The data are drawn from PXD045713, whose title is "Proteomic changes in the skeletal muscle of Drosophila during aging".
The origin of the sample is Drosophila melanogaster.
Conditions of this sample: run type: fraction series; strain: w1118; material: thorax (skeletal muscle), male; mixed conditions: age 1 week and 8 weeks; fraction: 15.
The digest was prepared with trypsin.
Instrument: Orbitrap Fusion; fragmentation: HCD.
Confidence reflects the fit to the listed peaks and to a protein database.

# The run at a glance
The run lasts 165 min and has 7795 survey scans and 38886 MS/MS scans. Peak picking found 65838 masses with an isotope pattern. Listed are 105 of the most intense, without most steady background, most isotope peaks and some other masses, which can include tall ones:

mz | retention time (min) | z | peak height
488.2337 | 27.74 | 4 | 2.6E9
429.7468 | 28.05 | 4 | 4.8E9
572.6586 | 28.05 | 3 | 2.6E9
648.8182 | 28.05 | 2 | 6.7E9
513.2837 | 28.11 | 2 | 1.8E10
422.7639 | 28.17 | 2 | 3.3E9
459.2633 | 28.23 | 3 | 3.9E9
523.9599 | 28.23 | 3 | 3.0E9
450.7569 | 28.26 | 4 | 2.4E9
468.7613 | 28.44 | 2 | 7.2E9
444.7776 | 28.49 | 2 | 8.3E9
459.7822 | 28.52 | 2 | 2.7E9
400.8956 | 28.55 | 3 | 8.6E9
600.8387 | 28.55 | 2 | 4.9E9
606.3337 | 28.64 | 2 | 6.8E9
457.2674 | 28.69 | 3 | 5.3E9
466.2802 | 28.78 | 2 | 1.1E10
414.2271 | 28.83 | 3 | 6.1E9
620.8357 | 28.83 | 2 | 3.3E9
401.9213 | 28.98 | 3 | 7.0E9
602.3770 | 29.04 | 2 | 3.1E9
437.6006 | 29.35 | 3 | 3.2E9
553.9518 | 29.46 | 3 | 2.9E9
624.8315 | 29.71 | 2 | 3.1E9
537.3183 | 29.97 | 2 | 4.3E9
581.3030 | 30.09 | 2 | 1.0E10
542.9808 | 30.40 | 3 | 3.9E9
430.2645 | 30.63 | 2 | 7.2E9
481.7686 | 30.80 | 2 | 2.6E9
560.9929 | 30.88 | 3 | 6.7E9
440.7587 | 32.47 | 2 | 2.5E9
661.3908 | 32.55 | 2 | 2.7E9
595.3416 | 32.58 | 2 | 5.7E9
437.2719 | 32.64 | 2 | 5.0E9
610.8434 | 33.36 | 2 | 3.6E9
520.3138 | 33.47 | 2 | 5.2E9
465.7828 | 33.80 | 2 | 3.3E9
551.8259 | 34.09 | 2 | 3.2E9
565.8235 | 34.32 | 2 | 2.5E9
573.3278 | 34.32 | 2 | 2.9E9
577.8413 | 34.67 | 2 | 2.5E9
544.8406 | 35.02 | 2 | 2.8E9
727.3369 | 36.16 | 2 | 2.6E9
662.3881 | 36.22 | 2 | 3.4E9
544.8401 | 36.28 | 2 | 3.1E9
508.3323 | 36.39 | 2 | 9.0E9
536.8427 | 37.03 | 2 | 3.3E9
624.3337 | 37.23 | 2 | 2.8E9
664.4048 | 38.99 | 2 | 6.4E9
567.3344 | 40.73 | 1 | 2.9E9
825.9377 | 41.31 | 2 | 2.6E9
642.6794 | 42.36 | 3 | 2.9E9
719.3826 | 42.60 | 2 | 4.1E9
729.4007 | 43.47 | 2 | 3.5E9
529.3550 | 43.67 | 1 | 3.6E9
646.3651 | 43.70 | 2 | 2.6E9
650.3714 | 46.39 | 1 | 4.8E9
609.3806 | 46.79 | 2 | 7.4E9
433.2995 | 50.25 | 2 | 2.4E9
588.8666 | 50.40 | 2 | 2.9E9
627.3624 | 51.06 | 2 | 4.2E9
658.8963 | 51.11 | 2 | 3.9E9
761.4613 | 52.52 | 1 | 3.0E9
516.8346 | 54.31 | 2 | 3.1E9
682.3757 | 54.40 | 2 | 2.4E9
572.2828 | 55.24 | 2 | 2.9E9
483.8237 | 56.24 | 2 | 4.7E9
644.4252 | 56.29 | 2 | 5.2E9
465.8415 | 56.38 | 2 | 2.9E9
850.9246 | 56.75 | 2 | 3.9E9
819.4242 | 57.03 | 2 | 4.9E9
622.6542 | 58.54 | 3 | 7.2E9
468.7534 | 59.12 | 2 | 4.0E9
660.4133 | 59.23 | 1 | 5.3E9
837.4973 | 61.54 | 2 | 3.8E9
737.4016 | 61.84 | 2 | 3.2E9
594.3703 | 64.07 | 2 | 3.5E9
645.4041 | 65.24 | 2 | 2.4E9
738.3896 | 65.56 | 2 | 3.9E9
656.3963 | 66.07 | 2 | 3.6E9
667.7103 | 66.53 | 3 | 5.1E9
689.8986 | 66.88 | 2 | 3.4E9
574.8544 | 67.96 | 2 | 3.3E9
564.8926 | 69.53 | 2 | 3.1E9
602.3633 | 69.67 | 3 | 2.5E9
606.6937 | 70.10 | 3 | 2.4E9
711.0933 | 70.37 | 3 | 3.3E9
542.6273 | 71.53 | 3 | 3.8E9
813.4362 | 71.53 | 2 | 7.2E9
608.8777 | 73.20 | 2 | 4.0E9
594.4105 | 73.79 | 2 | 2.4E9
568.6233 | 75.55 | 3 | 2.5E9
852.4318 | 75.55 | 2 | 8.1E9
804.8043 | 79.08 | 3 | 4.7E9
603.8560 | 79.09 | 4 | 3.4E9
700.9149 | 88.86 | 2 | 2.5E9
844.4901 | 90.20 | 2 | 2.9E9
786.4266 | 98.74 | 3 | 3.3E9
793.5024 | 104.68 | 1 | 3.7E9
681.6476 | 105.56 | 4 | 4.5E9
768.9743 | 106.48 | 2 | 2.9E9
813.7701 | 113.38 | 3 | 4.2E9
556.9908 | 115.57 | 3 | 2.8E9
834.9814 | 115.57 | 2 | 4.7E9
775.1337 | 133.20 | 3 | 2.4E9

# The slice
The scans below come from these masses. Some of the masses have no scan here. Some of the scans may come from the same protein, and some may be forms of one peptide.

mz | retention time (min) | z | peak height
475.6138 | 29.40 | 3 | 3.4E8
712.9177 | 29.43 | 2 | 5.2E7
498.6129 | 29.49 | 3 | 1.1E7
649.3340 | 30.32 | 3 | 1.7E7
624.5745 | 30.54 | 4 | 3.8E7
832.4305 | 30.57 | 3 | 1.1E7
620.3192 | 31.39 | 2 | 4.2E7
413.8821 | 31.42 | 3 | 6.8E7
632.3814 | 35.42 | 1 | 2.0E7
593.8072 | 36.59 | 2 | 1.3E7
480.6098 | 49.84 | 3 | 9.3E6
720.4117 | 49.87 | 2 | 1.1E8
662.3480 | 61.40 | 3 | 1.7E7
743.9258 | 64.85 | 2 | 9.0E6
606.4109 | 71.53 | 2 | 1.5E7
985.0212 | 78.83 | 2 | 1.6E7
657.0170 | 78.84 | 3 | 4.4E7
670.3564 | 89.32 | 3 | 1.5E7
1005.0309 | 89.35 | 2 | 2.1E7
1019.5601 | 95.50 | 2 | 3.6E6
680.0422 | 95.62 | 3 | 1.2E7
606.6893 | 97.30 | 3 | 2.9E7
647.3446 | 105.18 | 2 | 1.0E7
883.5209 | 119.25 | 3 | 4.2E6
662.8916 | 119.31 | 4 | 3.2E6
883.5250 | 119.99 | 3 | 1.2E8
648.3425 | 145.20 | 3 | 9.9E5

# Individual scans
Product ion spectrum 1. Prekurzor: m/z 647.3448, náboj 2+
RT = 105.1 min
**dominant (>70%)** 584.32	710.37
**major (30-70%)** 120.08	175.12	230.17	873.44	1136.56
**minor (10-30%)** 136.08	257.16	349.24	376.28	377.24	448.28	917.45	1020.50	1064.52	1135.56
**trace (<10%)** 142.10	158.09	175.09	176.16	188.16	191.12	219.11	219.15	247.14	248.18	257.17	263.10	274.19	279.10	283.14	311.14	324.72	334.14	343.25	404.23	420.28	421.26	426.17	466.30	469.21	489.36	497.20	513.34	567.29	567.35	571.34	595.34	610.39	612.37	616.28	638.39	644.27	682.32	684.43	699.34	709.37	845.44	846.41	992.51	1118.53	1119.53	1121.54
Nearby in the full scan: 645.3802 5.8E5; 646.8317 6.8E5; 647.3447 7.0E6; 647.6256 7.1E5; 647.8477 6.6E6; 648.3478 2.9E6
Explained peaks: 120.08 [imm(F)], 136.08 [imm(Y)], 158.09 [y(1)-NH3], 175.12 [y(1)], 191.12 [internal-AF-CO], 219.11 [internal-AF], 219.15 [internal-FV-CO], 230.17 [tag ion], 247.14 [internal-FV], 257.16 [y(2)-NH3], 263.10 [internal-FD], 274.19 [y(2)], 279.10 [internal-DY], 283.14 [internal-YF-CO], 311.14 [internal-YF], 334.14 [internal-AFD], 349.24 [a(1)], 377.24 [b(1)], 404.23 [y(3)-NH3], 420.28 [a(2)], 421.26 [y(3)], 426.17 [internal-FDY], 448.28 [b(2)], 497.20 [internal-AFDY], 567.29 [y(4)-NH3], 567.35 [a(3)], 584.32 [y(4)], 595.34 [b(3)], 682.32 [y(5)-NH3], 699.34 [y(5)], 710.37 [b(4)], 845.44 [a(5)], 846.41 [y(6)], 873.44 [b(5)], 917.45 [y(7)], 992.51 [a(6)], 1020.50 [b(6)]
Peptide: [TMT6plex]-FAFDYFVR
Probability correct: 99%
Source protein: Protein Bride of doubletime (Bdbt, Q9VDE4)

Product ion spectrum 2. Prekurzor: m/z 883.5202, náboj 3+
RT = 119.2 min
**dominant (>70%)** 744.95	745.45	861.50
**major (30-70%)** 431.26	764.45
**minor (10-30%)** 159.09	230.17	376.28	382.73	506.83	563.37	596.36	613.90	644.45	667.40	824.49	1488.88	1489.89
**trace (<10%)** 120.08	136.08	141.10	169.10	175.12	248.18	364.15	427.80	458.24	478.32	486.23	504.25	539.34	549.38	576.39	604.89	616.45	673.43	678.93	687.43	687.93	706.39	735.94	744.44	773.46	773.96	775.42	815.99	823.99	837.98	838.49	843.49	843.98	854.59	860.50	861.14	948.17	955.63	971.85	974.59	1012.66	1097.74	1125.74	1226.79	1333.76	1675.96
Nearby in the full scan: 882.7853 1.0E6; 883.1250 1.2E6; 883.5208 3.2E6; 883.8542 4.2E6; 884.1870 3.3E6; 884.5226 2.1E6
Explained peaks: 120.08 [imm(F)], 136.08 [imm(Y)], 141.10 [internal-PA-CO], 159.09 [imm(W)], 169.10 [internal-PA], 230.17 [tag ion], 364.15 [internal-TFD], 376.28 [y(1)], 382.73 [y(5)++], 427.80 [b(4)++], 431.26 [y(6)++], 478.32 [b(5)++], 486.23 [internal-PPAGY], 506.83 [b(6)++], 539.34 [y(2)], 563.37 [b(7)++], 596.36 [y(3)], 604.89 [b(8)-H2O++], 613.90 [b(8)++], 616.45 [a(2)], 644.45 [b(2)], 667.40 [y(4)], 687.43 [b(9)++], 687.93 [b(9)++ M+1], 735.94 [b(10)-H2O++], 744.95 [b(10)++], 745.45 [b(10)++ M+1], 764.45 [y(5)], 837.98 [b(11)++], 838.49 [b(11)++ M+1], 854.59 [b(4)], 861.50 [y(6)], 955.63 [b(5)], 974.59 [y(7)], 1012.66 [b(6)], 1097.74 [a(7)], 1125.74 [b(7)], 1226.79 [b(8)], 1488.88 [b(10)], 1489.89 [b(10) M+1]
Peptide: [TMT6plex]-GK[TMT6plex]PLTGITFDWIPPAGYK[TMT6plex]
Probability correct: 99%
Source protein: Defense protein l(2)34Fc (l(2)34Fc, Q9V3Y3)

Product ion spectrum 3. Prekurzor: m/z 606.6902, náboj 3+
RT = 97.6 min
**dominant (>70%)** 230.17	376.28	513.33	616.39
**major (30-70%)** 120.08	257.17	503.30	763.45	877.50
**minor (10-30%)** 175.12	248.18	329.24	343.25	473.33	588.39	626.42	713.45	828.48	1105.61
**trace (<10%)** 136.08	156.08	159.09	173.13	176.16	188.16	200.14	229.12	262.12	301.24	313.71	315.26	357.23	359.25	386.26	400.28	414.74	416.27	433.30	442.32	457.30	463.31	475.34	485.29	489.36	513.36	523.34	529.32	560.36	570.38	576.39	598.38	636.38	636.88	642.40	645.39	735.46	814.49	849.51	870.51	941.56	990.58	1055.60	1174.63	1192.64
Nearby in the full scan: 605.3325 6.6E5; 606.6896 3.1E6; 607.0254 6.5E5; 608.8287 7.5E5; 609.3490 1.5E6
Explained peaks: 120.08 [imm(F)], 229.12 [internal-LD], 230.17 [tag ion], 257.17 [y(2)++], 262.12 [internal-FN], 301.24 [a(1)], 313.71 [y(3)++], 329.24 [b(1)], 357.23 [y(4)++], 359.25 [y(1)-NH3], 376.28 [y(1)], 414.74 [y(5)++], 416.27 [b(2)], 485.29 [b(3)-H2O], 503.30 [b(3)], 513.33 [y(2)], 588.39 [a(4)], 598.38 [b(4)-H2O], 616.39 [b(4)], 626.42 [y(3)], 713.45 [y(4)], 735.46 [a(5)], 763.45 [b(5)], 828.48 [y(5)], 849.51 [a(6)], 877.50 [b(6)], 941.56 [y(6)], 990.58 [b(7)], 1055.60 [y(7)], 1105.61 [b(8)], 1174.63 [b(9)-H2O], 1192.64 [b(9)]
Peptide: [TMT6plex]-VSSLFNLDSLHK[TMT6plex]
Probability correct: 99%
Source protein: Isoform A of Disks large 1 tumor suppressor protein (dlg1, P31007-3) (or a close relative)

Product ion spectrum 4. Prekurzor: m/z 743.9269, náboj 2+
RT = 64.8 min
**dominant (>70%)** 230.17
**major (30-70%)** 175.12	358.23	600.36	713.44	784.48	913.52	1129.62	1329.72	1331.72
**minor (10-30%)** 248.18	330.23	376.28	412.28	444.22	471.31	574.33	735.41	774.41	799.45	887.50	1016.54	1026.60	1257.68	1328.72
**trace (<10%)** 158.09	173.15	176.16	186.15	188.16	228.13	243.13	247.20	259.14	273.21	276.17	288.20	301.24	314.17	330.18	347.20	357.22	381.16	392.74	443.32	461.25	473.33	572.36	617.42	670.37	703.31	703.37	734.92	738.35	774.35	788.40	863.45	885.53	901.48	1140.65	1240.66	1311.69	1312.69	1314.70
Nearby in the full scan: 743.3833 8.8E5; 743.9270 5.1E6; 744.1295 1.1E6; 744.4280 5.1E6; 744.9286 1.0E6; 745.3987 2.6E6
Explained peaks: 158.09 [y(1)-NH3], 175.12 [y(1)], 228.13 [internal-LN], 230.17 [tag ion], 243.13 [internal-LE], 259.14 [y(2)-NH3], 276.17 [y(2)], 314.17 [internal-ELA], 330.18 [y(3)-NH3], 330.23 [a(1)], 347.20 [y(3)], 358.23 [b(1)], 443.32 [a(2)], 444.22 [y(4)-NH3], 461.25 [y(4)], 471.31 [b(2)], 572.36 [a(3)], 574.33 [y(5)], 600.36 [b(3)], 703.37 [y(6)], 713.44 [b(4)], 734.92 [p-H2O++], 735.41 [p-NH3++], 774.41 [y(7)], 784.48 [b(5)], 885.53 [a(6)], 887.50 [y(8)], 913.52 [b(6)], 1016.54 [y(9)], 1026.60 [b(7)], 1129.62 [y(10)], 1140.65 [b(8)]
Peptide: [TMT6plex]-QLELAELNATR
Probability correct: 99%
Source protein: Diamond (dind, E2QCZ3)

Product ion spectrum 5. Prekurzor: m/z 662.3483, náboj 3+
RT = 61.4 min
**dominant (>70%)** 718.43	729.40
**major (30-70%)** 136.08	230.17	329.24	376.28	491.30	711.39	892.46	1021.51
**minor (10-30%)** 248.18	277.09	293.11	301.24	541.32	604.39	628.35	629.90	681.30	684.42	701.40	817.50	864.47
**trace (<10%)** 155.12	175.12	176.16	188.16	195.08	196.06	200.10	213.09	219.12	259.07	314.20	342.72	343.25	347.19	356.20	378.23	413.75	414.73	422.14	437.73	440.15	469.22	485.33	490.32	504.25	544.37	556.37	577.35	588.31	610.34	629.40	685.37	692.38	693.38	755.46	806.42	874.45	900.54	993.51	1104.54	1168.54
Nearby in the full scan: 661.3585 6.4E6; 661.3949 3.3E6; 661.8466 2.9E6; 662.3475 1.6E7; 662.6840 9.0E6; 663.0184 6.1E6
Explained peaks: 136.08 [imm(Y)], 213.09 [internal-PD], 230.17 [tag ion], 259.07 [internal-EM[Oxidation]-H2O], 277.09 [internal-EM[Oxidation]], 293.11 [internal-YE], 301.24 [a(1)], 329.24 [b(1)], 376.28 [y(1)], 422.14 [internal-YEM[Oxidation]-H2O], 440.15 [internal-YEM[Oxidation]], 491.30 [y(2)], 541.32 [b(3)], 604.39 [y(3)], 610.34 [b(4)-H2O], 628.35 [b(4)], 701.40 [y(5)-NH3], 711.39 [b(5)-H2O], 718.43 [y(5)], 729.40 [b(5)], 817.50 [y(6)], 864.47 [a(6)], 874.45 [b(6)-H2O], 892.46 [b(6)], 900.54 [y(7)-CH4SO], 993.51 [a(7)], 1021.51 [b(7)], 1104.54 [b(8)-CH4SO], 1168.54 [b(8)]
Peptide: [TMT6plex]-VPDSTYEM[Oxidation]VGGLDK[TMT6plex]
Probability correct: 99%
Source protein: 26S proteasome regulatory subunit 8 (Rpt6, O18413)

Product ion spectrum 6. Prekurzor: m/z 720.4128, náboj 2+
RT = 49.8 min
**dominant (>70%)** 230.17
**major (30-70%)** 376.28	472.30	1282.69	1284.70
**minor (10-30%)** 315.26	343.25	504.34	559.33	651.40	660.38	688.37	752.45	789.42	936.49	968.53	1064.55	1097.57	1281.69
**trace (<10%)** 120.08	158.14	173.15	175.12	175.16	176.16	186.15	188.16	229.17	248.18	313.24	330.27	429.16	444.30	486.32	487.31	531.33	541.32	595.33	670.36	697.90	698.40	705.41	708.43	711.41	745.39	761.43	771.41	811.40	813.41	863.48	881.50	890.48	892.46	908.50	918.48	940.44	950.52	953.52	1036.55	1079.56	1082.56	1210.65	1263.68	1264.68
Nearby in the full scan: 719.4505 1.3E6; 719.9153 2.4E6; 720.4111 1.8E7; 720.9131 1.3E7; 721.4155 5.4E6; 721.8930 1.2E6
Explained peaks: 120.08 [imm(F)], 230.17 [tag ion], 315.26 [a(1)], 343.25 [b(1)], 376.28 [y(1)], 444.30 [a(2)], 472.30 [b(2)], 486.32 [y(2)-H2O], 487.31 [y(2)-NH3], 504.34 [y(2)], 531.33 [a(3)], 541.32 [b(3)-H2O], 559.33 [b(3)], 651.40 [y(3)], 660.38 [a(4)], 670.36 [b(4)-H2O], 688.37 [b(4)], 711.41 [p-H2O++], 752.45 [y(4)], 761.43 [a(5)], 771.41 [b(5)-H2O], 789.42 [b(5)], 863.48 [y(5)-H2O], 881.50 [y(5)], 908.50 [a(6)], 918.48 [b(6)-H2O], 936.49 [b(6)], 950.52 [y(6)-H2O], 968.53 [y(6)], 1036.55 [a(7)], 1064.55 [b(7)], 1079.56 [y(7)-H2O], 1097.57 [y(7)]
Peptide: [TMT6plex]-LESETFQK[TMT6plex]
Probability correct: 99%
Source protein: Eukaryotic translation initiation factor 4G1, isoform B (eIF4G1, A8DZ29)

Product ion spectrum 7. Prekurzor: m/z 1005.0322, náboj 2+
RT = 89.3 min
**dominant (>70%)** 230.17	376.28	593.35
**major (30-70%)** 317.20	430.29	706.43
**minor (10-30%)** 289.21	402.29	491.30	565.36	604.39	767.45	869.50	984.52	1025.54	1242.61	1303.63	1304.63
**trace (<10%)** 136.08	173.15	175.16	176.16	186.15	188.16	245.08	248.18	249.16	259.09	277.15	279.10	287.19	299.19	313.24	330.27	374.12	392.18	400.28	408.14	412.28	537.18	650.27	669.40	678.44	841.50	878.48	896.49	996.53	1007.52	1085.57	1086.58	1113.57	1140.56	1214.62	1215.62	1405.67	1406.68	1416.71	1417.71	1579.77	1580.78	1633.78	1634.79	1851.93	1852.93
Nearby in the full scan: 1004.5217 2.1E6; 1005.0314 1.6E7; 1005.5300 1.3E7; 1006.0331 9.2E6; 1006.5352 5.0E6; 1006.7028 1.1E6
Explained peaks: 136.08 [imm(Y)], 230.17 [tag ion], 245.08 [internal-DE], 249.16 [internal-LY-CO], 259.09 [internal-EE], 277.15 [internal-LY], 279.10 [internal-YD], 289.21 [a(1)], 317.20 [b(1)], 374.12 [internal-DEE], 376.28 [y(1)], 392.18 [internal-IYD], 402.29 [a(2)], 408.14 [internal-YDE], 412.28 [b(2)-H2O], 430.29 [b(2)], 491.30 [y(2)], 537.18 [internal-YDEE], 565.36 [a(3)], 593.35 [b(3)], 604.39 [y(3)], 678.44 [a(4)], 706.43 [b(4)], 767.45 [y(4)], 841.50 [a(5)], 869.50 [b(5)], 878.48 [y(5)-H2O], 896.49 [y(5)], 984.52 [b(6)], 1007.52 [y(6)-H2O], 1025.54 [y(6)], 1085.57 [a(7)], 1086.58 [a(7) M+1], 1113.57 [b(7)], 1140.56 [y(7)], 1214.62 [a(8)], 1215.62 [a(8) M+1], 1242.61 [b(8)], 1303.63 [y(8)], 1304.63 [y(8) M+1], 1405.67 [b(9)], 1406.68 [b(9) M+1], 1416.71 [y(9)], 1417.71 [y(9) M+1], 1579.77 [y(10)], 1580.78 [y(10) M+1], 1633.78 [b(11)], 1634.79 [b(11) M+1]
Peptide: [TMT6plex]-SLYIYDEEYLDK[TMT6plex]
Probability correct: 99%
Source protein: Neprilysin-like 18 (Nepl18, Q9VAS2)

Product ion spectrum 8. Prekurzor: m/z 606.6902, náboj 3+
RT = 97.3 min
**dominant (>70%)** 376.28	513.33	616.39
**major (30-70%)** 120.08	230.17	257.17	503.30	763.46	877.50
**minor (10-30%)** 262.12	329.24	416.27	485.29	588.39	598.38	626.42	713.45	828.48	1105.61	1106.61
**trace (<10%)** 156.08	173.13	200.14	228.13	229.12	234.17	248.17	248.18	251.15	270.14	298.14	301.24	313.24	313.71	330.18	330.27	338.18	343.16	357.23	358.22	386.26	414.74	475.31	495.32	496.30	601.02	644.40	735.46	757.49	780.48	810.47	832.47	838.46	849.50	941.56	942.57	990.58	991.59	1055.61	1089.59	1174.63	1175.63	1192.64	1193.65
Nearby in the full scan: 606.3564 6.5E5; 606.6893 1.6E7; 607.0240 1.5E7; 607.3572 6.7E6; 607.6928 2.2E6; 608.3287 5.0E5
Same precursor as scan 3 and at about the same time. The peaks in common include that scan's y(3), y(3)++, y(4), y(4)++, y(5), y(5)++, y(6) and y(7).
Explained peaks: 120.08 [imm(F)], 200.14 [internal-NL-CO], 228.13 [internal-NL], 229.12 [internal-LD], 230.17 [tag ion], 251.15 [internal-LH], 257.17 [y(2)++], 262.12 [internal-FN], 301.24 [a(1)], 313.71 [y(3)++], 329.24 [b(1)], 338.18 [internal-SLH], 343.16 [internal-NLD], 357.23 [y(4)++], 376.28 [y(1)], 414.74 [y(5)++], 416.27 [b(2)], 475.31 [a(3)], 485.29 [b(3)-H2O], 495.32 [y(2)-H2O], 503.30 [b(3)], 513.33 [y(2)], 588.39 [a(4)], 598.38 [b(4)-H2O], 601.02 [p-NH3+++], 616.39 [b(4)], 626.42 [y(3)], 713.45 [y(4)], 735.46 [a(5)], 763.46 [b(5)], 810.47 [y(5)-H2O], 828.48 [y(5)], 849.50 [a(6)], 877.50 [b(6)], 941.56 [y(6)], 942.57 [y(6) M+1], 990.58 [b(7)], 991.59 [b(7) M+1], 1055.61 [y(7)], 1105.61 [b(8)], 1106.61 [b(8) M+1], 1174.63 [b(9)-H2O], 1192.64 [b(9)]
Peptide: [TMT6plex]-VSSLFNLDSLHK[TMT6plex]
Probability correct: 99%
Source protein: Isoform A of Disks large 1 tumor suppressor protein (dlg1, P31007-3) (or a close relative)

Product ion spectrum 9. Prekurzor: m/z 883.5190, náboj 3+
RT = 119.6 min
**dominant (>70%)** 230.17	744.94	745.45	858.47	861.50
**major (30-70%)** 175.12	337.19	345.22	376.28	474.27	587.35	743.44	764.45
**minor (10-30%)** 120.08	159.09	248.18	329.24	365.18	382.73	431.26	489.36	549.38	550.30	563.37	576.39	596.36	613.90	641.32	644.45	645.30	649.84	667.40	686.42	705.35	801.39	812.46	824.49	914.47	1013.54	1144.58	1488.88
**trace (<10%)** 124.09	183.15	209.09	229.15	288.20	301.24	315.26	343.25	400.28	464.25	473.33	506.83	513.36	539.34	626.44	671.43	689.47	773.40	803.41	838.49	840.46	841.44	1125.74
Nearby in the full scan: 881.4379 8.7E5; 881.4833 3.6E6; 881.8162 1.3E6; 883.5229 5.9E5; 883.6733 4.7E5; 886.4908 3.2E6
Same precursor as scan 2 and at about the same time. The peaks in common include scan 2's y(1), y(2), y(3), y(4), y(5), y(5)++, y(6) and y(6)++.
Explained peaks: 120.08 [imm(F)], 159.09 [imm(W)], 230.17 [tag ion], 376.28 [y(1)], 382.73 [y(5)++], 431.26 [y(6)++], 506.83 [b(6)++], 539.34 [y(2)], 563.37 [b(7)++], 596.36 [y(3)], 613.90 [b(8)++], 626.44 [b(2)-H2O], 644.45 [b(2)], 667.40 [y(4)], 744.94 [b(10)++], 745.45 [b(10)++ M+1], 764.45 [y(5)], 861.50 [y(6)], 1125.74 [b(7)], 1488.88 [b(10)]
Peptide: [TMT6plex]-GK[TMT6plex]PLTGITFDWIPPAGYK[TMT6plex]
Probability correct: 99%
Source protein: Defense protein l(2)34Fc (l(2)34Fc, Q9V3Y3)

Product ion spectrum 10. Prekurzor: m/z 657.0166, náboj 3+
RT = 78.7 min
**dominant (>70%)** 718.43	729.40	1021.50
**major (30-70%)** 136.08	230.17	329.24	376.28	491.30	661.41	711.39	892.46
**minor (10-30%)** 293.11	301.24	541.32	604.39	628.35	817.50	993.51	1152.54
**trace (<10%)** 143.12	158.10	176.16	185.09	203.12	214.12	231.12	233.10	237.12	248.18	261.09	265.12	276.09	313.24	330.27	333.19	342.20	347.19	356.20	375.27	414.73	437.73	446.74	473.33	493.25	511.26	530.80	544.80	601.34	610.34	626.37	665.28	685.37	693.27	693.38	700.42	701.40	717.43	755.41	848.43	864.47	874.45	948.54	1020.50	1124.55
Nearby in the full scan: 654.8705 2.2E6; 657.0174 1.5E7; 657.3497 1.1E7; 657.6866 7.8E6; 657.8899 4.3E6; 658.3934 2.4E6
Relative to scan 5, this peptide measures about 16.00 Da lighter. The peaks in common include that scan's b(5), b(6), b(7), y(1), y(2), y(3), y(5) and y(6). Moved by the same mass: that scan's b(8) to 1152.54.
Explained peaks: 136.08 [imm(Y)], 203.12 [internal-MV-CO], 214.12 [internal-VGG], 230.17 [tag ion], 231.12 [internal-MV], 233.10 [internal-EM-CO], 237.12 [internal-TY-CO], 261.09 [internal-EM], 265.12 [internal-TY], 293.11 [internal-YE], 301.24 [a(1)], 329.24 [b(1)], 376.28 [y(1)], 491.30 [y(2)], 541.32 [b(3)], 604.39 [y(3)], 610.34 [b(4)-H2O], 628.35 [b(4)], 661.41 [y(4)], 693.27 [internal-PDSTYE], 700.42 [y(5)-H2O], 701.40 [y(5)-NH3], 711.39 [b(5)-H2O], 718.43 [y(5)], 729.40 [b(5)], 817.50 [y(6)], 864.47 [a(6)], 874.45 [b(6)-H2O], 892.46 [b(6)], 948.54 [y(7)], 993.51 [a(7)], 1021.50 [b(7)], 1124.55 [a(8)], 1152.54 [b(8)]
Peptide: [TMT6plex]-VPDSTYEMVGGLDK[TMT6plex]
Probability correct: 99%
Source protein: 26S proteasome regulatory subunit 8 (Rpt6, O18413)

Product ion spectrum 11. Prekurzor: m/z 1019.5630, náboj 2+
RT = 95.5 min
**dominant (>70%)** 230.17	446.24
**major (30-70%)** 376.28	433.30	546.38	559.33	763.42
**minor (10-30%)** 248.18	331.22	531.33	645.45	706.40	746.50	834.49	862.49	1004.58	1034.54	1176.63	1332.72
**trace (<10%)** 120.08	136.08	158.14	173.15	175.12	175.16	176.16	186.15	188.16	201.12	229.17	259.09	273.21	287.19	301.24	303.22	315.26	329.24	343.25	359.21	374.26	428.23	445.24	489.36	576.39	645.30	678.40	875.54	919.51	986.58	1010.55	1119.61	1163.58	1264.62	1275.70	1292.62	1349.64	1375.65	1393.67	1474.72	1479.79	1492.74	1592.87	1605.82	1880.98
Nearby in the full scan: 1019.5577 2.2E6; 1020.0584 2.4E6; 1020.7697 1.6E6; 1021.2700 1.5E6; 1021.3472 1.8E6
Explained peaks: 120.08 [imm(F)], 201.12 [internal-TV], 230.17 [tag ion], 259.09 [internal-EE], 303.22 [a(1)], 331.22 [b(1)], 376.28 [y(1)], 428.23 [b(2)-H2O], 433.30 [y(2)], 446.24 [b(2)], 531.33 [a(3)], 546.38 [y(3)], 559.33 [b(3)], 645.45 [y(4)], 678.40 [a(4)], 706.40 [b(4)], 746.50 [y(5)], 763.42 [b(5)], 834.49 [a(6)], 862.49 [b(6)], 875.54 [y(6)], 919.51 [b(7)], 986.58 [y(7)-H2O], 1004.58 [y(7)], 1010.55 [p-H2O++], 1034.54 [b(8)], 1119.61 [y(8)], 1163.58 [b(9)], 1176.63 [y(9)], 1264.62 [a(10)], 1275.70 [y(10)], 1292.62 [b(10)], 1332.72 [y(11)], 1375.65 [b(11)-H2O], 1393.67 [b(11)], 1474.72 [b(12)-H2O], 1479.79 [y(12)], 1492.74 [b(12)], 1592.87 [y(13)], 1605.82 [b(13)]
Peptide: [TMT6plex]-TDIFGVGDEETVIGK[TMT6plex]
Probability correct: 99%
Source protein: Splicing factor 3A subunit 1 (Sf3a1, Q9VEP9)

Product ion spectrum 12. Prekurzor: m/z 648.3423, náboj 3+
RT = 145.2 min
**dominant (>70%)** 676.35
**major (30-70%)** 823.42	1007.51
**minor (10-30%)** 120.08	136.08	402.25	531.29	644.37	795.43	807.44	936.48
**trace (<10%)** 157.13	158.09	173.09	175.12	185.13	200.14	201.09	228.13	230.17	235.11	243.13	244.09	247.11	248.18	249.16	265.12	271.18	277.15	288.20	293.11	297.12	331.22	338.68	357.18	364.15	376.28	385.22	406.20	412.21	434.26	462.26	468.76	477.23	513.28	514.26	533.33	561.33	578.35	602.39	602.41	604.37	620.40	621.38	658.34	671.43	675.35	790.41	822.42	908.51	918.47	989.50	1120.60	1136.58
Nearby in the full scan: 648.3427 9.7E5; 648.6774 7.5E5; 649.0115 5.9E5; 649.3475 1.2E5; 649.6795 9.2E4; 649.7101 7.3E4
Explained peaks: 120.08 [imm(F)], 136.08 [imm(Y)], 157.13 [internal-IA-CO], 158.09 [y(1)-NH3], 173.09 [internal-AE-CO], 175.12 [y(1)], 185.13 [internal-IA], 200.14 [internal-NI-CO], 201.09 [internal-AE], 228.13 [internal-NI], 230.17 [tag ion], 243.13 [internal-LE], 244.09 [internal-EN], 249.16 [internal-YL-CO], 265.12 [internal-EY-CO], 271.18 [y(2)-NH3], 277.15 [internal-YL], 288.20 [y(2)], 293.11 [internal-EY], 331.22 [b(1)], 357.18 [internal-LEN], 364.15 [internal-AEY], 385.22 [y(3)-NH3], 402.25 [y(3)], 406.20 [internal-EYL], 434.26 [a(2)], 462.26 [b(2)], 477.23 [internal-IAEY], 513.28 [y(4)-H2O], 514.26 [y(4)-NH3], 531.29 [y(4)], 533.33 [a(3)], 561.33 [b(3)], 644.37 [y(5)], 658.34 [b(4)-H2O], 676.35 [b(4)], 790.41 [y(6)-NH3], 795.43 [a(5)], 807.44 [y(6)], 823.42 [b(5)], 918.47 [y(7)-H2O], 936.48 [y(7)], 989.50 [y(8)-H2O], 1007.51 [y(8)], 1120.60 [y(9)], 1136.58 [b(8)]
Peptide: [TMT6plex]-TMVDFIAEYLENIR
Probability correct: 99%
Source protein: Aromatic-L-amino-acid decarboxylase (Ddc, P05031)

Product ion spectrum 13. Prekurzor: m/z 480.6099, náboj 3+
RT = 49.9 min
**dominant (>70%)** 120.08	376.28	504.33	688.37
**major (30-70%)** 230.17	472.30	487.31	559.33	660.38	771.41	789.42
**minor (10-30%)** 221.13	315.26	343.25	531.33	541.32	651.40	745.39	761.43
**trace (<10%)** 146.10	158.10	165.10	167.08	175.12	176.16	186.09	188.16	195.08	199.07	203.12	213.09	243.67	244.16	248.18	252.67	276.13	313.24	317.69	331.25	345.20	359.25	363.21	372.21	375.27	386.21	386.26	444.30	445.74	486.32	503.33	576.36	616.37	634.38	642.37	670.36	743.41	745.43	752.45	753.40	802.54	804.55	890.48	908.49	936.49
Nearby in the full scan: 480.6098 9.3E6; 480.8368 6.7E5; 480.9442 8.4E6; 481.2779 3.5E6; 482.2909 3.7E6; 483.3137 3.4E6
The same neutral mass as scan 6, in a different charge state and at about the same time. Recurring here: that scan's b(3), b(4), b(5), b(6), y(1), y(2), y(3) and y(4).
Explained peaks: 120.08 [imm(F)], 230.17 [tag ion], 244.16 [y(2)-NH3++], 252.67 [y(2)++], 276.13 [internal-FQ], 315.26 [a(1)], 317.69 [y(3)-NH3++], 343.25 [b(1)], 359.25 [y(1)-NH3], 376.28 [y(1)], 444.30 [a(2)], 472.30 [b(2)], 486.32 [y(2)-H2O], 487.31 [y(2)-NH3], 504.33 [y(2)], 531.33 [a(3)], 541.32 [b(3)-H2O], 559.33 [b(3)], 634.38 [y(3)-NH3], 651.40 [y(3)], 660.38 [a(4)], 670.36 [b(4)-H2O], 688.37 [b(4)], 752.45 [y(4)], 761.43 [a(5)], 771.41 [b(5)-H2O], 789.42 [b(5)], 908.49 [a(6)], 936.49 [b(6)]
Peptide: [TMT6plex]-LESETFQK[TMT6plex]
Probability correct: 99%
Source protein: Eukaryotic translation initiation factor 4G1, isoform B (eIF4G1, A8DZ29)

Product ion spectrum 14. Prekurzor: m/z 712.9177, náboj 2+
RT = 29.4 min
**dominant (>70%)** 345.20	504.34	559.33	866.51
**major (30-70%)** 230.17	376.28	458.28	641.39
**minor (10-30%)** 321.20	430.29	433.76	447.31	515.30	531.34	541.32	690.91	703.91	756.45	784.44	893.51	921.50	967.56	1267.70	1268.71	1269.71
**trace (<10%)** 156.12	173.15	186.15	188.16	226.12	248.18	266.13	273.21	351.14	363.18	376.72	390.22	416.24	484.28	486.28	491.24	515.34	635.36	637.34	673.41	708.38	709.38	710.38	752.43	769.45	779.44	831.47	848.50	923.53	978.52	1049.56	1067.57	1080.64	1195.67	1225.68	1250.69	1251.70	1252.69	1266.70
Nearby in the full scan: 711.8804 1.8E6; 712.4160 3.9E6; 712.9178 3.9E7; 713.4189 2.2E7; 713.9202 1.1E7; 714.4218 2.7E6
Explained peaks: 226.12 [internal-PQ], 230.17 [tag ion], 266.13 [internal-QH], 321.20 [y(4)++], 345.20 [b(1)], 363.18 [internal-PQH], 376.28 [y(1)], 376.72 [y(5)-NH3++], 430.29 [a(2)], 433.76 [y(6)++], 447.31 [y(2)], 458.28 [b(2)], 484.28 [y(7)++], 491.24 [internal-PQHGA], 504.34 [y(3)], 531.34 [a(3)], 541.32 [b(3)-H2O], 559.33 [b(3)], 641.39 [y(4)], 703.91 [p-H2O++], 752.43 [y(5)-NH3], 756.45 [a(5)], 769.45 [y(5)], 784.44 [b(5)], 866.51 [y(6)], 893.51 [a(6)], 921.50 [b(6)], 967.56 [y(7)], 978.52 [b(7)], 1049.56 [b(8)], 1080.64 [y(8)]
Peptide: [TMT6plex]-DLTPQHGAK[TMT6plex]
Probability correct: 99%
Source protein: Defense protein l(2)34Fc (l(2)34Fc, Q9V3Y3)

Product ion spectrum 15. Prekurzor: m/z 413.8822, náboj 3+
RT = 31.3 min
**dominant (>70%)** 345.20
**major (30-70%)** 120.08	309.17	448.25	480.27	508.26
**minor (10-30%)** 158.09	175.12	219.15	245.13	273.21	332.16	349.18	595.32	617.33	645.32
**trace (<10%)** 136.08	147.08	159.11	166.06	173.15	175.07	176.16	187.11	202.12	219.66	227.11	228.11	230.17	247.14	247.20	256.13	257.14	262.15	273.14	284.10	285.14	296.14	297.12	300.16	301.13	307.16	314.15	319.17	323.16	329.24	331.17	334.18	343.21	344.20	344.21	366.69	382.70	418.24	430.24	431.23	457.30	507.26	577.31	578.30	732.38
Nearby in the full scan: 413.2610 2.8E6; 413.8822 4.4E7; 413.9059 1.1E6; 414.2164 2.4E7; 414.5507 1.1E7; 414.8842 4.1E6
Explained peaks: 120.08 [imm(F)], 136.08 [imm(Y)], 147.08 [internal-SS-CO], 158.09 [y(1)-NH3], 159.11 [internal-VS-CO], 175.07 [internal-SS], 175.12 [y(1)], 187.11 [internal-VS], 219.15 [internal-FV-CO], 230.17 [tag ion], 245.13 [y(2)-NH3], 247.14 [internal-FV], 257.14 [internal-HF-CO], 262.15 [y(2)], 273.14 [internal-YH-CO], 285.14 [internal-HF], 301.13 [internal-YH], 323.16 [b(3)++], 331.17 [y(3)-H2O], 332.16 [y(3)-NH3], 334.18 [internal-FVS], 345.20 [b(1)], 349.18 [y(3)], 366.69 [y(6)++], 430.24 [y(4)-H2O], 431.23 [y(4)-NH3], 448.25 [y(4)], 480.27 [a(2)], 508.26 [b(2)], 577.31 [y(5)-H2O], 578.30 [y(5)-NH3], 595.32 [y(5)], 617.33 [a(3)], 645.32 [b(3)], 732.38 [y(6)]
Peptide: [TMT6plex]-DYHFVSSR
Probability correct: 99%
Source protein: Isoform A of Disks large 1 tumor suppressor protein (dlg1, P31007-3) (or a close relative)

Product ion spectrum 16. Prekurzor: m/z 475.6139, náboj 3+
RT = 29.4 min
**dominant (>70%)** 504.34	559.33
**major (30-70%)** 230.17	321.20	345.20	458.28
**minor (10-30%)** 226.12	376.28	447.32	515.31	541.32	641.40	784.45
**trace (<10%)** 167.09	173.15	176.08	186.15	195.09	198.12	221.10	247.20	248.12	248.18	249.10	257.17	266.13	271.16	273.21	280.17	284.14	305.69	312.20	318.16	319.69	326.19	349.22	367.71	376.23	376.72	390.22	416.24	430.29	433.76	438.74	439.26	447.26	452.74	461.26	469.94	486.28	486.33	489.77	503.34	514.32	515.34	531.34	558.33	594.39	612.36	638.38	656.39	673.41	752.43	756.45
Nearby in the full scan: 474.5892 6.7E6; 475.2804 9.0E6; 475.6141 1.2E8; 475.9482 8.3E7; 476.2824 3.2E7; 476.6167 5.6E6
Same neutral mass as scan 14, at another charge and at about the same time. The peaks in common include scan 14's b(3), b(5), y(1), y(2), y(3), y(4), y(4)++ and y(6)++.
Explained peaks: 167.09 [internal-HG-CO], 195.09 [internal-HG], 198.12 [internal-PQ-CO], 226.12 [internal-PQ], 230.17 [tag ion], 266.13 [internal-QH], 321.20 [y(4)++], 345.20 [b(1)], 376.28 [y(1)], 376.72 [y(5)-NH3++], 430.29 [a(2)], 433.76 [y(6)++], 447.32 [y(2)], 452.74 [b(6)-NH3++], 458.28 [b(2)], 461.26 [b(6)++], 469.94 [p-NH3+++], 486.33 [y(3)-H2O], 489.77 [b(7)++], 504.34 [y(3)], 531.34 [a(3)], 541.32 [b(3)-H2O], 559.33 [b(3)], 638.38 [b(4)-H2O], 641.40 [y(4)], 656.39 [b(4)], 752.43 [y(5)-NH3], 756.45 [a(5)], 784.45 [b(5)]
Peptide: [TMT6plex]-DLTPQHGAK[TMT6plex]
Probability correct: 99%
Source protein: Defense protein l(2)34Fc (l(2)34Fc, Q9V3Y3)

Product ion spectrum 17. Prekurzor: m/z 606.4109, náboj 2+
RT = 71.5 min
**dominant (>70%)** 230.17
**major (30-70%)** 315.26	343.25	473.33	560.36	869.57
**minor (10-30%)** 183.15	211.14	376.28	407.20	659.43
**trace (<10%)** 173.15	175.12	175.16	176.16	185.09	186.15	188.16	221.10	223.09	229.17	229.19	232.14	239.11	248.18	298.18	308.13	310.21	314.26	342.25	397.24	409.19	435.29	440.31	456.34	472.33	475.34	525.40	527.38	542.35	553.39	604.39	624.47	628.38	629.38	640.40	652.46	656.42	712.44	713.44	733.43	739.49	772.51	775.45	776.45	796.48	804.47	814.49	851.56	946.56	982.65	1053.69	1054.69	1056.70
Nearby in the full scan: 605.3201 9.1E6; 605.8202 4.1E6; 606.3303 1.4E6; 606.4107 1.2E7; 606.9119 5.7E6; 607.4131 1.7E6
Explained peaks: 183.15 [internal-PI-CO], 185.09 [internal-SP], 211.14 [internal-PI], 230.17 [tag ion], 310.21 [internal-PIV], 315.26 [a(1)], 343.25 [b(1)], 376.28 [y(1)], 397.24 [internal-PIVS], 435.29 [y(6)++], 440.31 [b(2)], 473.33 [y(2)], 525.40 [a(3)], 542.35 [y(3)-H2O], 553.39 [b(3)], 560.36 [y(3)], 624.47 [a(4)], 652.46 [b(4)], 659.43 [y(4)], 739.49 [b(5)], 772.51 [y(5)], 851.56 [y(6)-H2O], 869.57 [y(6)]
Peptide: [TMT6plex]-IPIVSPK[TMT6plex]
Probability correct: 99%
Source protein: Eukaryotic translation initiation factor 4G1, isoform B (eIF4G1, A8DZ29)
Probable co-eluting peptide: [TMT6plex]-LIAEGTVTAEEVK[TMT6plex], 3+, precursor 606.69. Ions: 456.34 [b(2)], 475.34 [y(2)], 527.38 [b(3)], 604.39 [y(3)], 656.42 [b(4)], 713.44 [b(5)], 733.43 [y(4)], 804.47 [y(5)], 814.49 [b(6)]

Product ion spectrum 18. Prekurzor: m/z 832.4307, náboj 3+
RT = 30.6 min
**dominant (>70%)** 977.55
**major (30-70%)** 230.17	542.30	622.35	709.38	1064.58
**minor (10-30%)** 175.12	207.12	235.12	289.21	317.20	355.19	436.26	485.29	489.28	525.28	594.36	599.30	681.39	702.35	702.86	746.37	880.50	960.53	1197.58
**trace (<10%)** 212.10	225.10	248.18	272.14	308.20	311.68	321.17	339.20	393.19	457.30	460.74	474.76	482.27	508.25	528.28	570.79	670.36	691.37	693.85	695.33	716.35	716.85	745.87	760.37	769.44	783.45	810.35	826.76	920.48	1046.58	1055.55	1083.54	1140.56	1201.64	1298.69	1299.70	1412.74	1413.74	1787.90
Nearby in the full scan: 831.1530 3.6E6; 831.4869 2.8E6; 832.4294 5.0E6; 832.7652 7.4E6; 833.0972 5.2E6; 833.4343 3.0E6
Explained peaks: 175.12 [y(1)], 207.12 [internal-PH-CO], 212.10 [internal-PN], 225.10 [internal-HS], 230.17 [tag ion], 235.12 [internal-PH], 272.14 [y(2)-NH3], 289.21 [a(1)], 308.20 [internal-PPL], 311.68 [b(4)++], 317.20 [b(1)], 339.20 [internal-PLQ], 355.19 [b(5)++], 393.19 [internal-PAHS], 436.26 [internal-PPLQ], 457.30 [a(3)], 460.74 [b(7)++], 485.29 [b(3)], 489.28 [y(9)++], 525.28 [y(5)-NH3], 542.30 [y(5)], 570.79 [b(9)++], 594.36 [a(4)], 599.30 [b(10)++], 622.35 [b(4)], 670.36 [y(6)], 681.39 [a(5)], 691.37 [b(5)-H2O], 709.38 [b(5)], 716.35 [b(12)++], 716.85 [b(12)++ M+1], 783.45 [y(7)], 826.76 [p-NH3+++], 880.50 [y(8)], 920.48 [b(7)], 960.53 [y(9)-NH3], 977.55 [y(9)], 1046.58 [y(10)-H2O], 1055.55 [a(8)], 1064.58 [y(10)], 1083.54 [b(8)], 1140.56 [b(9)], 1197.58 [b(10)], 1201.64 [y(11)], 1298.69 [y(12)], 1299.70 [y(12) M+1], 1412.74 [y(14)], 1413.74 [y(14) M+1]
Peptide: [TMT6plex]-SPAHSPNYGGPHSPPLQPGVNR
Probability correct: 99%
Source protein: Uncharacterized protein, isoform C (Dmel\CG8547, Q0E980)

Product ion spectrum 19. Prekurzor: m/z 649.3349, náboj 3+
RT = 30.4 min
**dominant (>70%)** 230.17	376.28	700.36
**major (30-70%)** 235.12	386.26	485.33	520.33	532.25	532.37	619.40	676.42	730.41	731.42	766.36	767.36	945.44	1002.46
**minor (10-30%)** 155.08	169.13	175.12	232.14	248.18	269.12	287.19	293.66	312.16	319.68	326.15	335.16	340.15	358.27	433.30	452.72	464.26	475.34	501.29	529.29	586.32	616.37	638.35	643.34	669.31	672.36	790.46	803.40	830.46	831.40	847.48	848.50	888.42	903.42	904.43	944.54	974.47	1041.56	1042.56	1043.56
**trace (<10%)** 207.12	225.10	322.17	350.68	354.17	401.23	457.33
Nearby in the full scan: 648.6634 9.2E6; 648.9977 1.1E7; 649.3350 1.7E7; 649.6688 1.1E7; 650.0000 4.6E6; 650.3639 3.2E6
Explained peaks: 230.17 [tag ion], 269.12 [internal-PGN], 287.19 [b(1)], 326.15 [internal-GPGN], 358.27 [y(1)-H2O], 376.28 [y(1)], 401.23 [b(3)], 457.33 [y(2)-H2O], 464.26 [y(8)-NH3++], 475.34 [y(2)], 501.29 [y(9)++], 529.29 [b(4)], 532.37 [y(3)], 586.32 [b(5)], 619.40 [y(4)], 643.34 [b(6)], 672.36 [a(7)], 676.42 [y(5)], 700.36 [b(7)], 790.46 [y(6)], 803.40 [a(8)], 830.46 [y(7)-NH3], 831.40 [b(8)], 847.48 [y(7)], 888.42 [b(9)], 944.54 [y(8)], 945.44 [b(10)], 974.47 [a(11)], 1002.46 [b(11)], 1041.56 [y(10)-NH3]
Peptide: [TMT6plex]-GGGQGGGMGGGPGNGSGVK[TMT6plex]
Probability correct: 99%
Source protein: RE71384p (Rox8, Q8SZP5)

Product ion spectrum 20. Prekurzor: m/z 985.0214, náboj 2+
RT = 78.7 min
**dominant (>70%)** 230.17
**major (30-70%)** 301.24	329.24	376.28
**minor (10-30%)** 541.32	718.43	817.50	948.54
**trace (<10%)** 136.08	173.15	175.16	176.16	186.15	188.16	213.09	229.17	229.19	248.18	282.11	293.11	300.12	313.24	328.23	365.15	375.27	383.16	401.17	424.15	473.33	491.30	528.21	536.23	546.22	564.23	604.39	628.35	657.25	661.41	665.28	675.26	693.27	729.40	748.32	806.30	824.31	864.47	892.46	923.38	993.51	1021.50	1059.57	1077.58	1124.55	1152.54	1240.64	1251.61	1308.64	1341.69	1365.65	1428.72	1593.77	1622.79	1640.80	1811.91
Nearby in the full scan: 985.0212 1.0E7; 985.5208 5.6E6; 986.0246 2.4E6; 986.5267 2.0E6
The same neutral mass as scan 10, in a different charge state and at about the same time. Recurring here: that scan's b(8), y(1), y(2), y(3), y(4), y(5), y(6) and y(7).
Explained peaks: 136.08 [imm(Y)], 213.09 [internal-PD], 230.17 [tag ion], 282.11 [internal-PDS-H2O], 293.11 [internal-YE], 300.12 [internal-PDS], 301.24 [a(1)], 329.24 [b(1)], 376.28 [y(1)], 401.17 [internal-PDST], 424.15 [internal-YEM], 491.30 [y(2)], 541.32 [b(3)], 564.23 [internal-PDSTY], 604.39 [y(3)], 628.35 [b(4)], 661.41 [y(4)], 693.27 [internal-PDSTYE], 718.43 [y(5)], 729.40 [b(5)], 817.50 [y(6)], 864.47 [a(6)], 892.46 [b(6)], 948.54 [y(7)], 993.51 [a(7)], 1021.50 [b(7)], 1059.57 [y(8)-H2O], 1077.58 [y(8)], 1124.55 [a(8)], 1152.54 [b(8)], 1240.64 [y(9)], 1251.61 [b(9)], 1308.64 [b(10)], 1341.69 [y(10)], 1365.65 [b(11)], 1428.72 [y(11)], 1593.77 [b(13)], 1622.79 [y(13)-H2O], 1640.80 [y(13)]
Peptide: [TMT6plex]-VPDSTYEMVGGLDK[TMT6plex]
Probability correct: 99%
Source protein: 26S proteasome regulatory subunit 8 (Rpt6, O18413)

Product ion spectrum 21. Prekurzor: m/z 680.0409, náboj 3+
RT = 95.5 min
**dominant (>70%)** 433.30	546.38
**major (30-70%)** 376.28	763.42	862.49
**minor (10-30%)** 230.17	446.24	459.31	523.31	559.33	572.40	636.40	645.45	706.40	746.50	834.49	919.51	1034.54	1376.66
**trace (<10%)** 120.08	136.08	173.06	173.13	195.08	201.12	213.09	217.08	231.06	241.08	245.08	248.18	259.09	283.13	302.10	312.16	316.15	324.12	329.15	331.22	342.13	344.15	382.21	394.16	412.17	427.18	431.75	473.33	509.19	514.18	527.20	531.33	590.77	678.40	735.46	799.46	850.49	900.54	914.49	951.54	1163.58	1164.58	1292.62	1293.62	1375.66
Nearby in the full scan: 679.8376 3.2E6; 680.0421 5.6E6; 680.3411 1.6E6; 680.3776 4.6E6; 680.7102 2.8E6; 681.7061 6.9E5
The same neutral mass as scan 11, at another charge and at about the same time. Recurring here: that scan's b(8), b(9), b(10), y(1), y(2), y(3), y(4) and y(5).
Explained peaks: 120.08 [imm(F)], 173.06 [internal-GD], 173.13 [internal-TV-CO], 201.12 [internal-TV], 217.08 [internal-DE-CO], 230.17 [tag ion], 241.08 [internal-EE-H2O], 245.08 [internal-DE], 259.09 [internal-EE], 302.10 [internal-GDE], 329.15 [internal-GVGD], 331.22 [b(1)], 376.28 [y(1)], 433.30 [y(2)], 446.24 [b(2)], 531.33 [a(3)], 546.38 [y(3)], 559.33 [b(3)], 645.45 [y(4)], 678.40 [a(4)], 706.40 [b(4)], 746.50 [y(5)], 763.42 [b(5)], 834.49 [a(6)], 862.49 [b(6)], 919.51 [b(7)], 1034.54 [b(8)], 1163.58 [b(9)], 1164.58 [b(9) M+1], 1292.62 [b(10)], 1375.66 [b(11)-H2O], 1376.66 [b(11)-H2O M+1]
Peptide: [TMT6plex]-TDIFGVGDEETVIGK[TMT6plex]
Probability correct: 99%
Source protein: Splicing factor 3A subunit 1 (Sf3a1, Q9VEP9)

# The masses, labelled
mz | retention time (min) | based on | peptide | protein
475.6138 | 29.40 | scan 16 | [TMT6plex]-DLTPQHGAK[TMT6plex] | l(2)34Fc
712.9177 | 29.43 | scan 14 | [TMT6plex]-DLTPQHGAK[TMT6plex] | l(2)34Fc
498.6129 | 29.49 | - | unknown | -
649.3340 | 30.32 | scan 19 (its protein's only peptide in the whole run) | [TMT6plex]-GGGQGGGMGGGPGNGSGVK[TMT6plex] | Rox8 (rests on one peptide)
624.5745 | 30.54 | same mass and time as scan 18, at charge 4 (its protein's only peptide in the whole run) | [TMT6plex]-SPAHSPNYGGPHSPPLQPGVNR | Uncharacterized protein, isoform C (Q0E980) (rests on one peptide)
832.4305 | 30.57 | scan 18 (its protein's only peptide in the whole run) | [TMT6plex]-SPAHSPNYGGPHSPPLQPGVNR | Uncharacterized protein, isoform C (Q0E980) (rests on one peptide)
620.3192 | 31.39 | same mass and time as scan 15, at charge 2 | [TMT6plex]-DYHFVSSR | dlg1 (or a close relative)
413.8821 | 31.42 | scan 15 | [TMT6plex]-DYHFVSSR | dlg1 (or a close relative)
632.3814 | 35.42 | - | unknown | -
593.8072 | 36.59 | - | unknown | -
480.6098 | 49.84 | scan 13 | [TMT6plex]-LESETFQK[TMT6plex] | eIF4G1
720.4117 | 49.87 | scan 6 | [TMT6plex]-LESETFQK[TMT6plex] | eIF4G1
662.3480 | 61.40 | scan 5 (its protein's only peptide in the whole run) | [TMT6plex]-VPDSTYEM[Oxidation]VGGLDK[TMT6plex] | Rpt6 (rests on one peptide)
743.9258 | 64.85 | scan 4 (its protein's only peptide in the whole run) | [TMT6plex]-QLELAELNATR | dind (rests on one peptide)
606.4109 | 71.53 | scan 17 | [TMT6plex]-IPIVSPK[TMT6plex] | eIF4G1
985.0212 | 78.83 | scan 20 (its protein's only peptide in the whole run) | [TMT6plex]-VPDSTYEMVGGLDK[TMT6plex] | Rpt6 (rests on one peptide)
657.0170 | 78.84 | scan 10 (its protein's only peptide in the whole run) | [TMT6plex]-VPDSTYEMVGGLDK[TMT6plex] | Rpt6 (rests on one peptide)
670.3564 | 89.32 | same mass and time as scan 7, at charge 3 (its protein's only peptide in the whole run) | [TMT6plex]-SLYIYDEEYLDK[TMT6plex] | Nepl18 (rests on one peptide)
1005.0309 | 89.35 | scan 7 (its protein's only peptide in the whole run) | [TMT6plex]-SLYIYDEEYLDK[TMT6plex] | Nepl18 (rests on one peptide)
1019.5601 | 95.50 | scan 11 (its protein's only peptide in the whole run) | [TMT6plex]-TDIFGVGDEETVIGK[TMT6plex] | Sf3a1 (rests on one peptide)
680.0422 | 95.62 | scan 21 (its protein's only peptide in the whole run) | [TMT6plex]-TDIFGVGDEETVIGK[TMT6plex] | Sf3a1 (rests on one peptide)
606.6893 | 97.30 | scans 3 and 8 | [TMT6plex]-VSSLFNLDSLHK[TMT6plex] | dlg1 (or a close relative)
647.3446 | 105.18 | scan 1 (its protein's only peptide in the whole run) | [TMT6plex]-FAFDYFVR | Bdbt (rests on one peptide)
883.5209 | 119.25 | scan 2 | [TMT6plex]-GK[TMT6plex]PLTGITFDWIPPAGYK[TMT6plex] | l(2)34Fc
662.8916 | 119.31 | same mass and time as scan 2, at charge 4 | [TMT6plex]-GK[TMT6plex]PLTGITFDWIPPAGYK[TMT6plex] | l(2)34Fc
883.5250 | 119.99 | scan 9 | [TMT6plex]-GK[TMT6plex]PLTGITFDWIPPAGYK[TMT6plex] | l(2)34Fc
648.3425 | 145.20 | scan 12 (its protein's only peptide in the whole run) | [TMT6plex]-TMVDFIAEYLENIR | Ddc (rests on one peptide)

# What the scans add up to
- Scans 2, 9, 14 and 16: 2 peptides of Defense protein l(2)34Fc (l(2)34Fc, Q9V3Y3). These scans cover residues 29-37 and 114-131 of its 159 residues.
- Scans 3, 8 and 15: 2 peptides of Isoform A of Disks large 1 tumor suppressor protein (dlg1, P31007-3). These scans cover residues 21-32 and 823-830 of its 968 residues. Each could also come from a close relative.
- Scans 6, 13 and 17: 2 peptides of Eukaryotic translation initiation factor 4G1, isoform B (eIF4G1, A8DZ29). These scans cover residues 595-601 and 1823-1830 of its 1919 residues.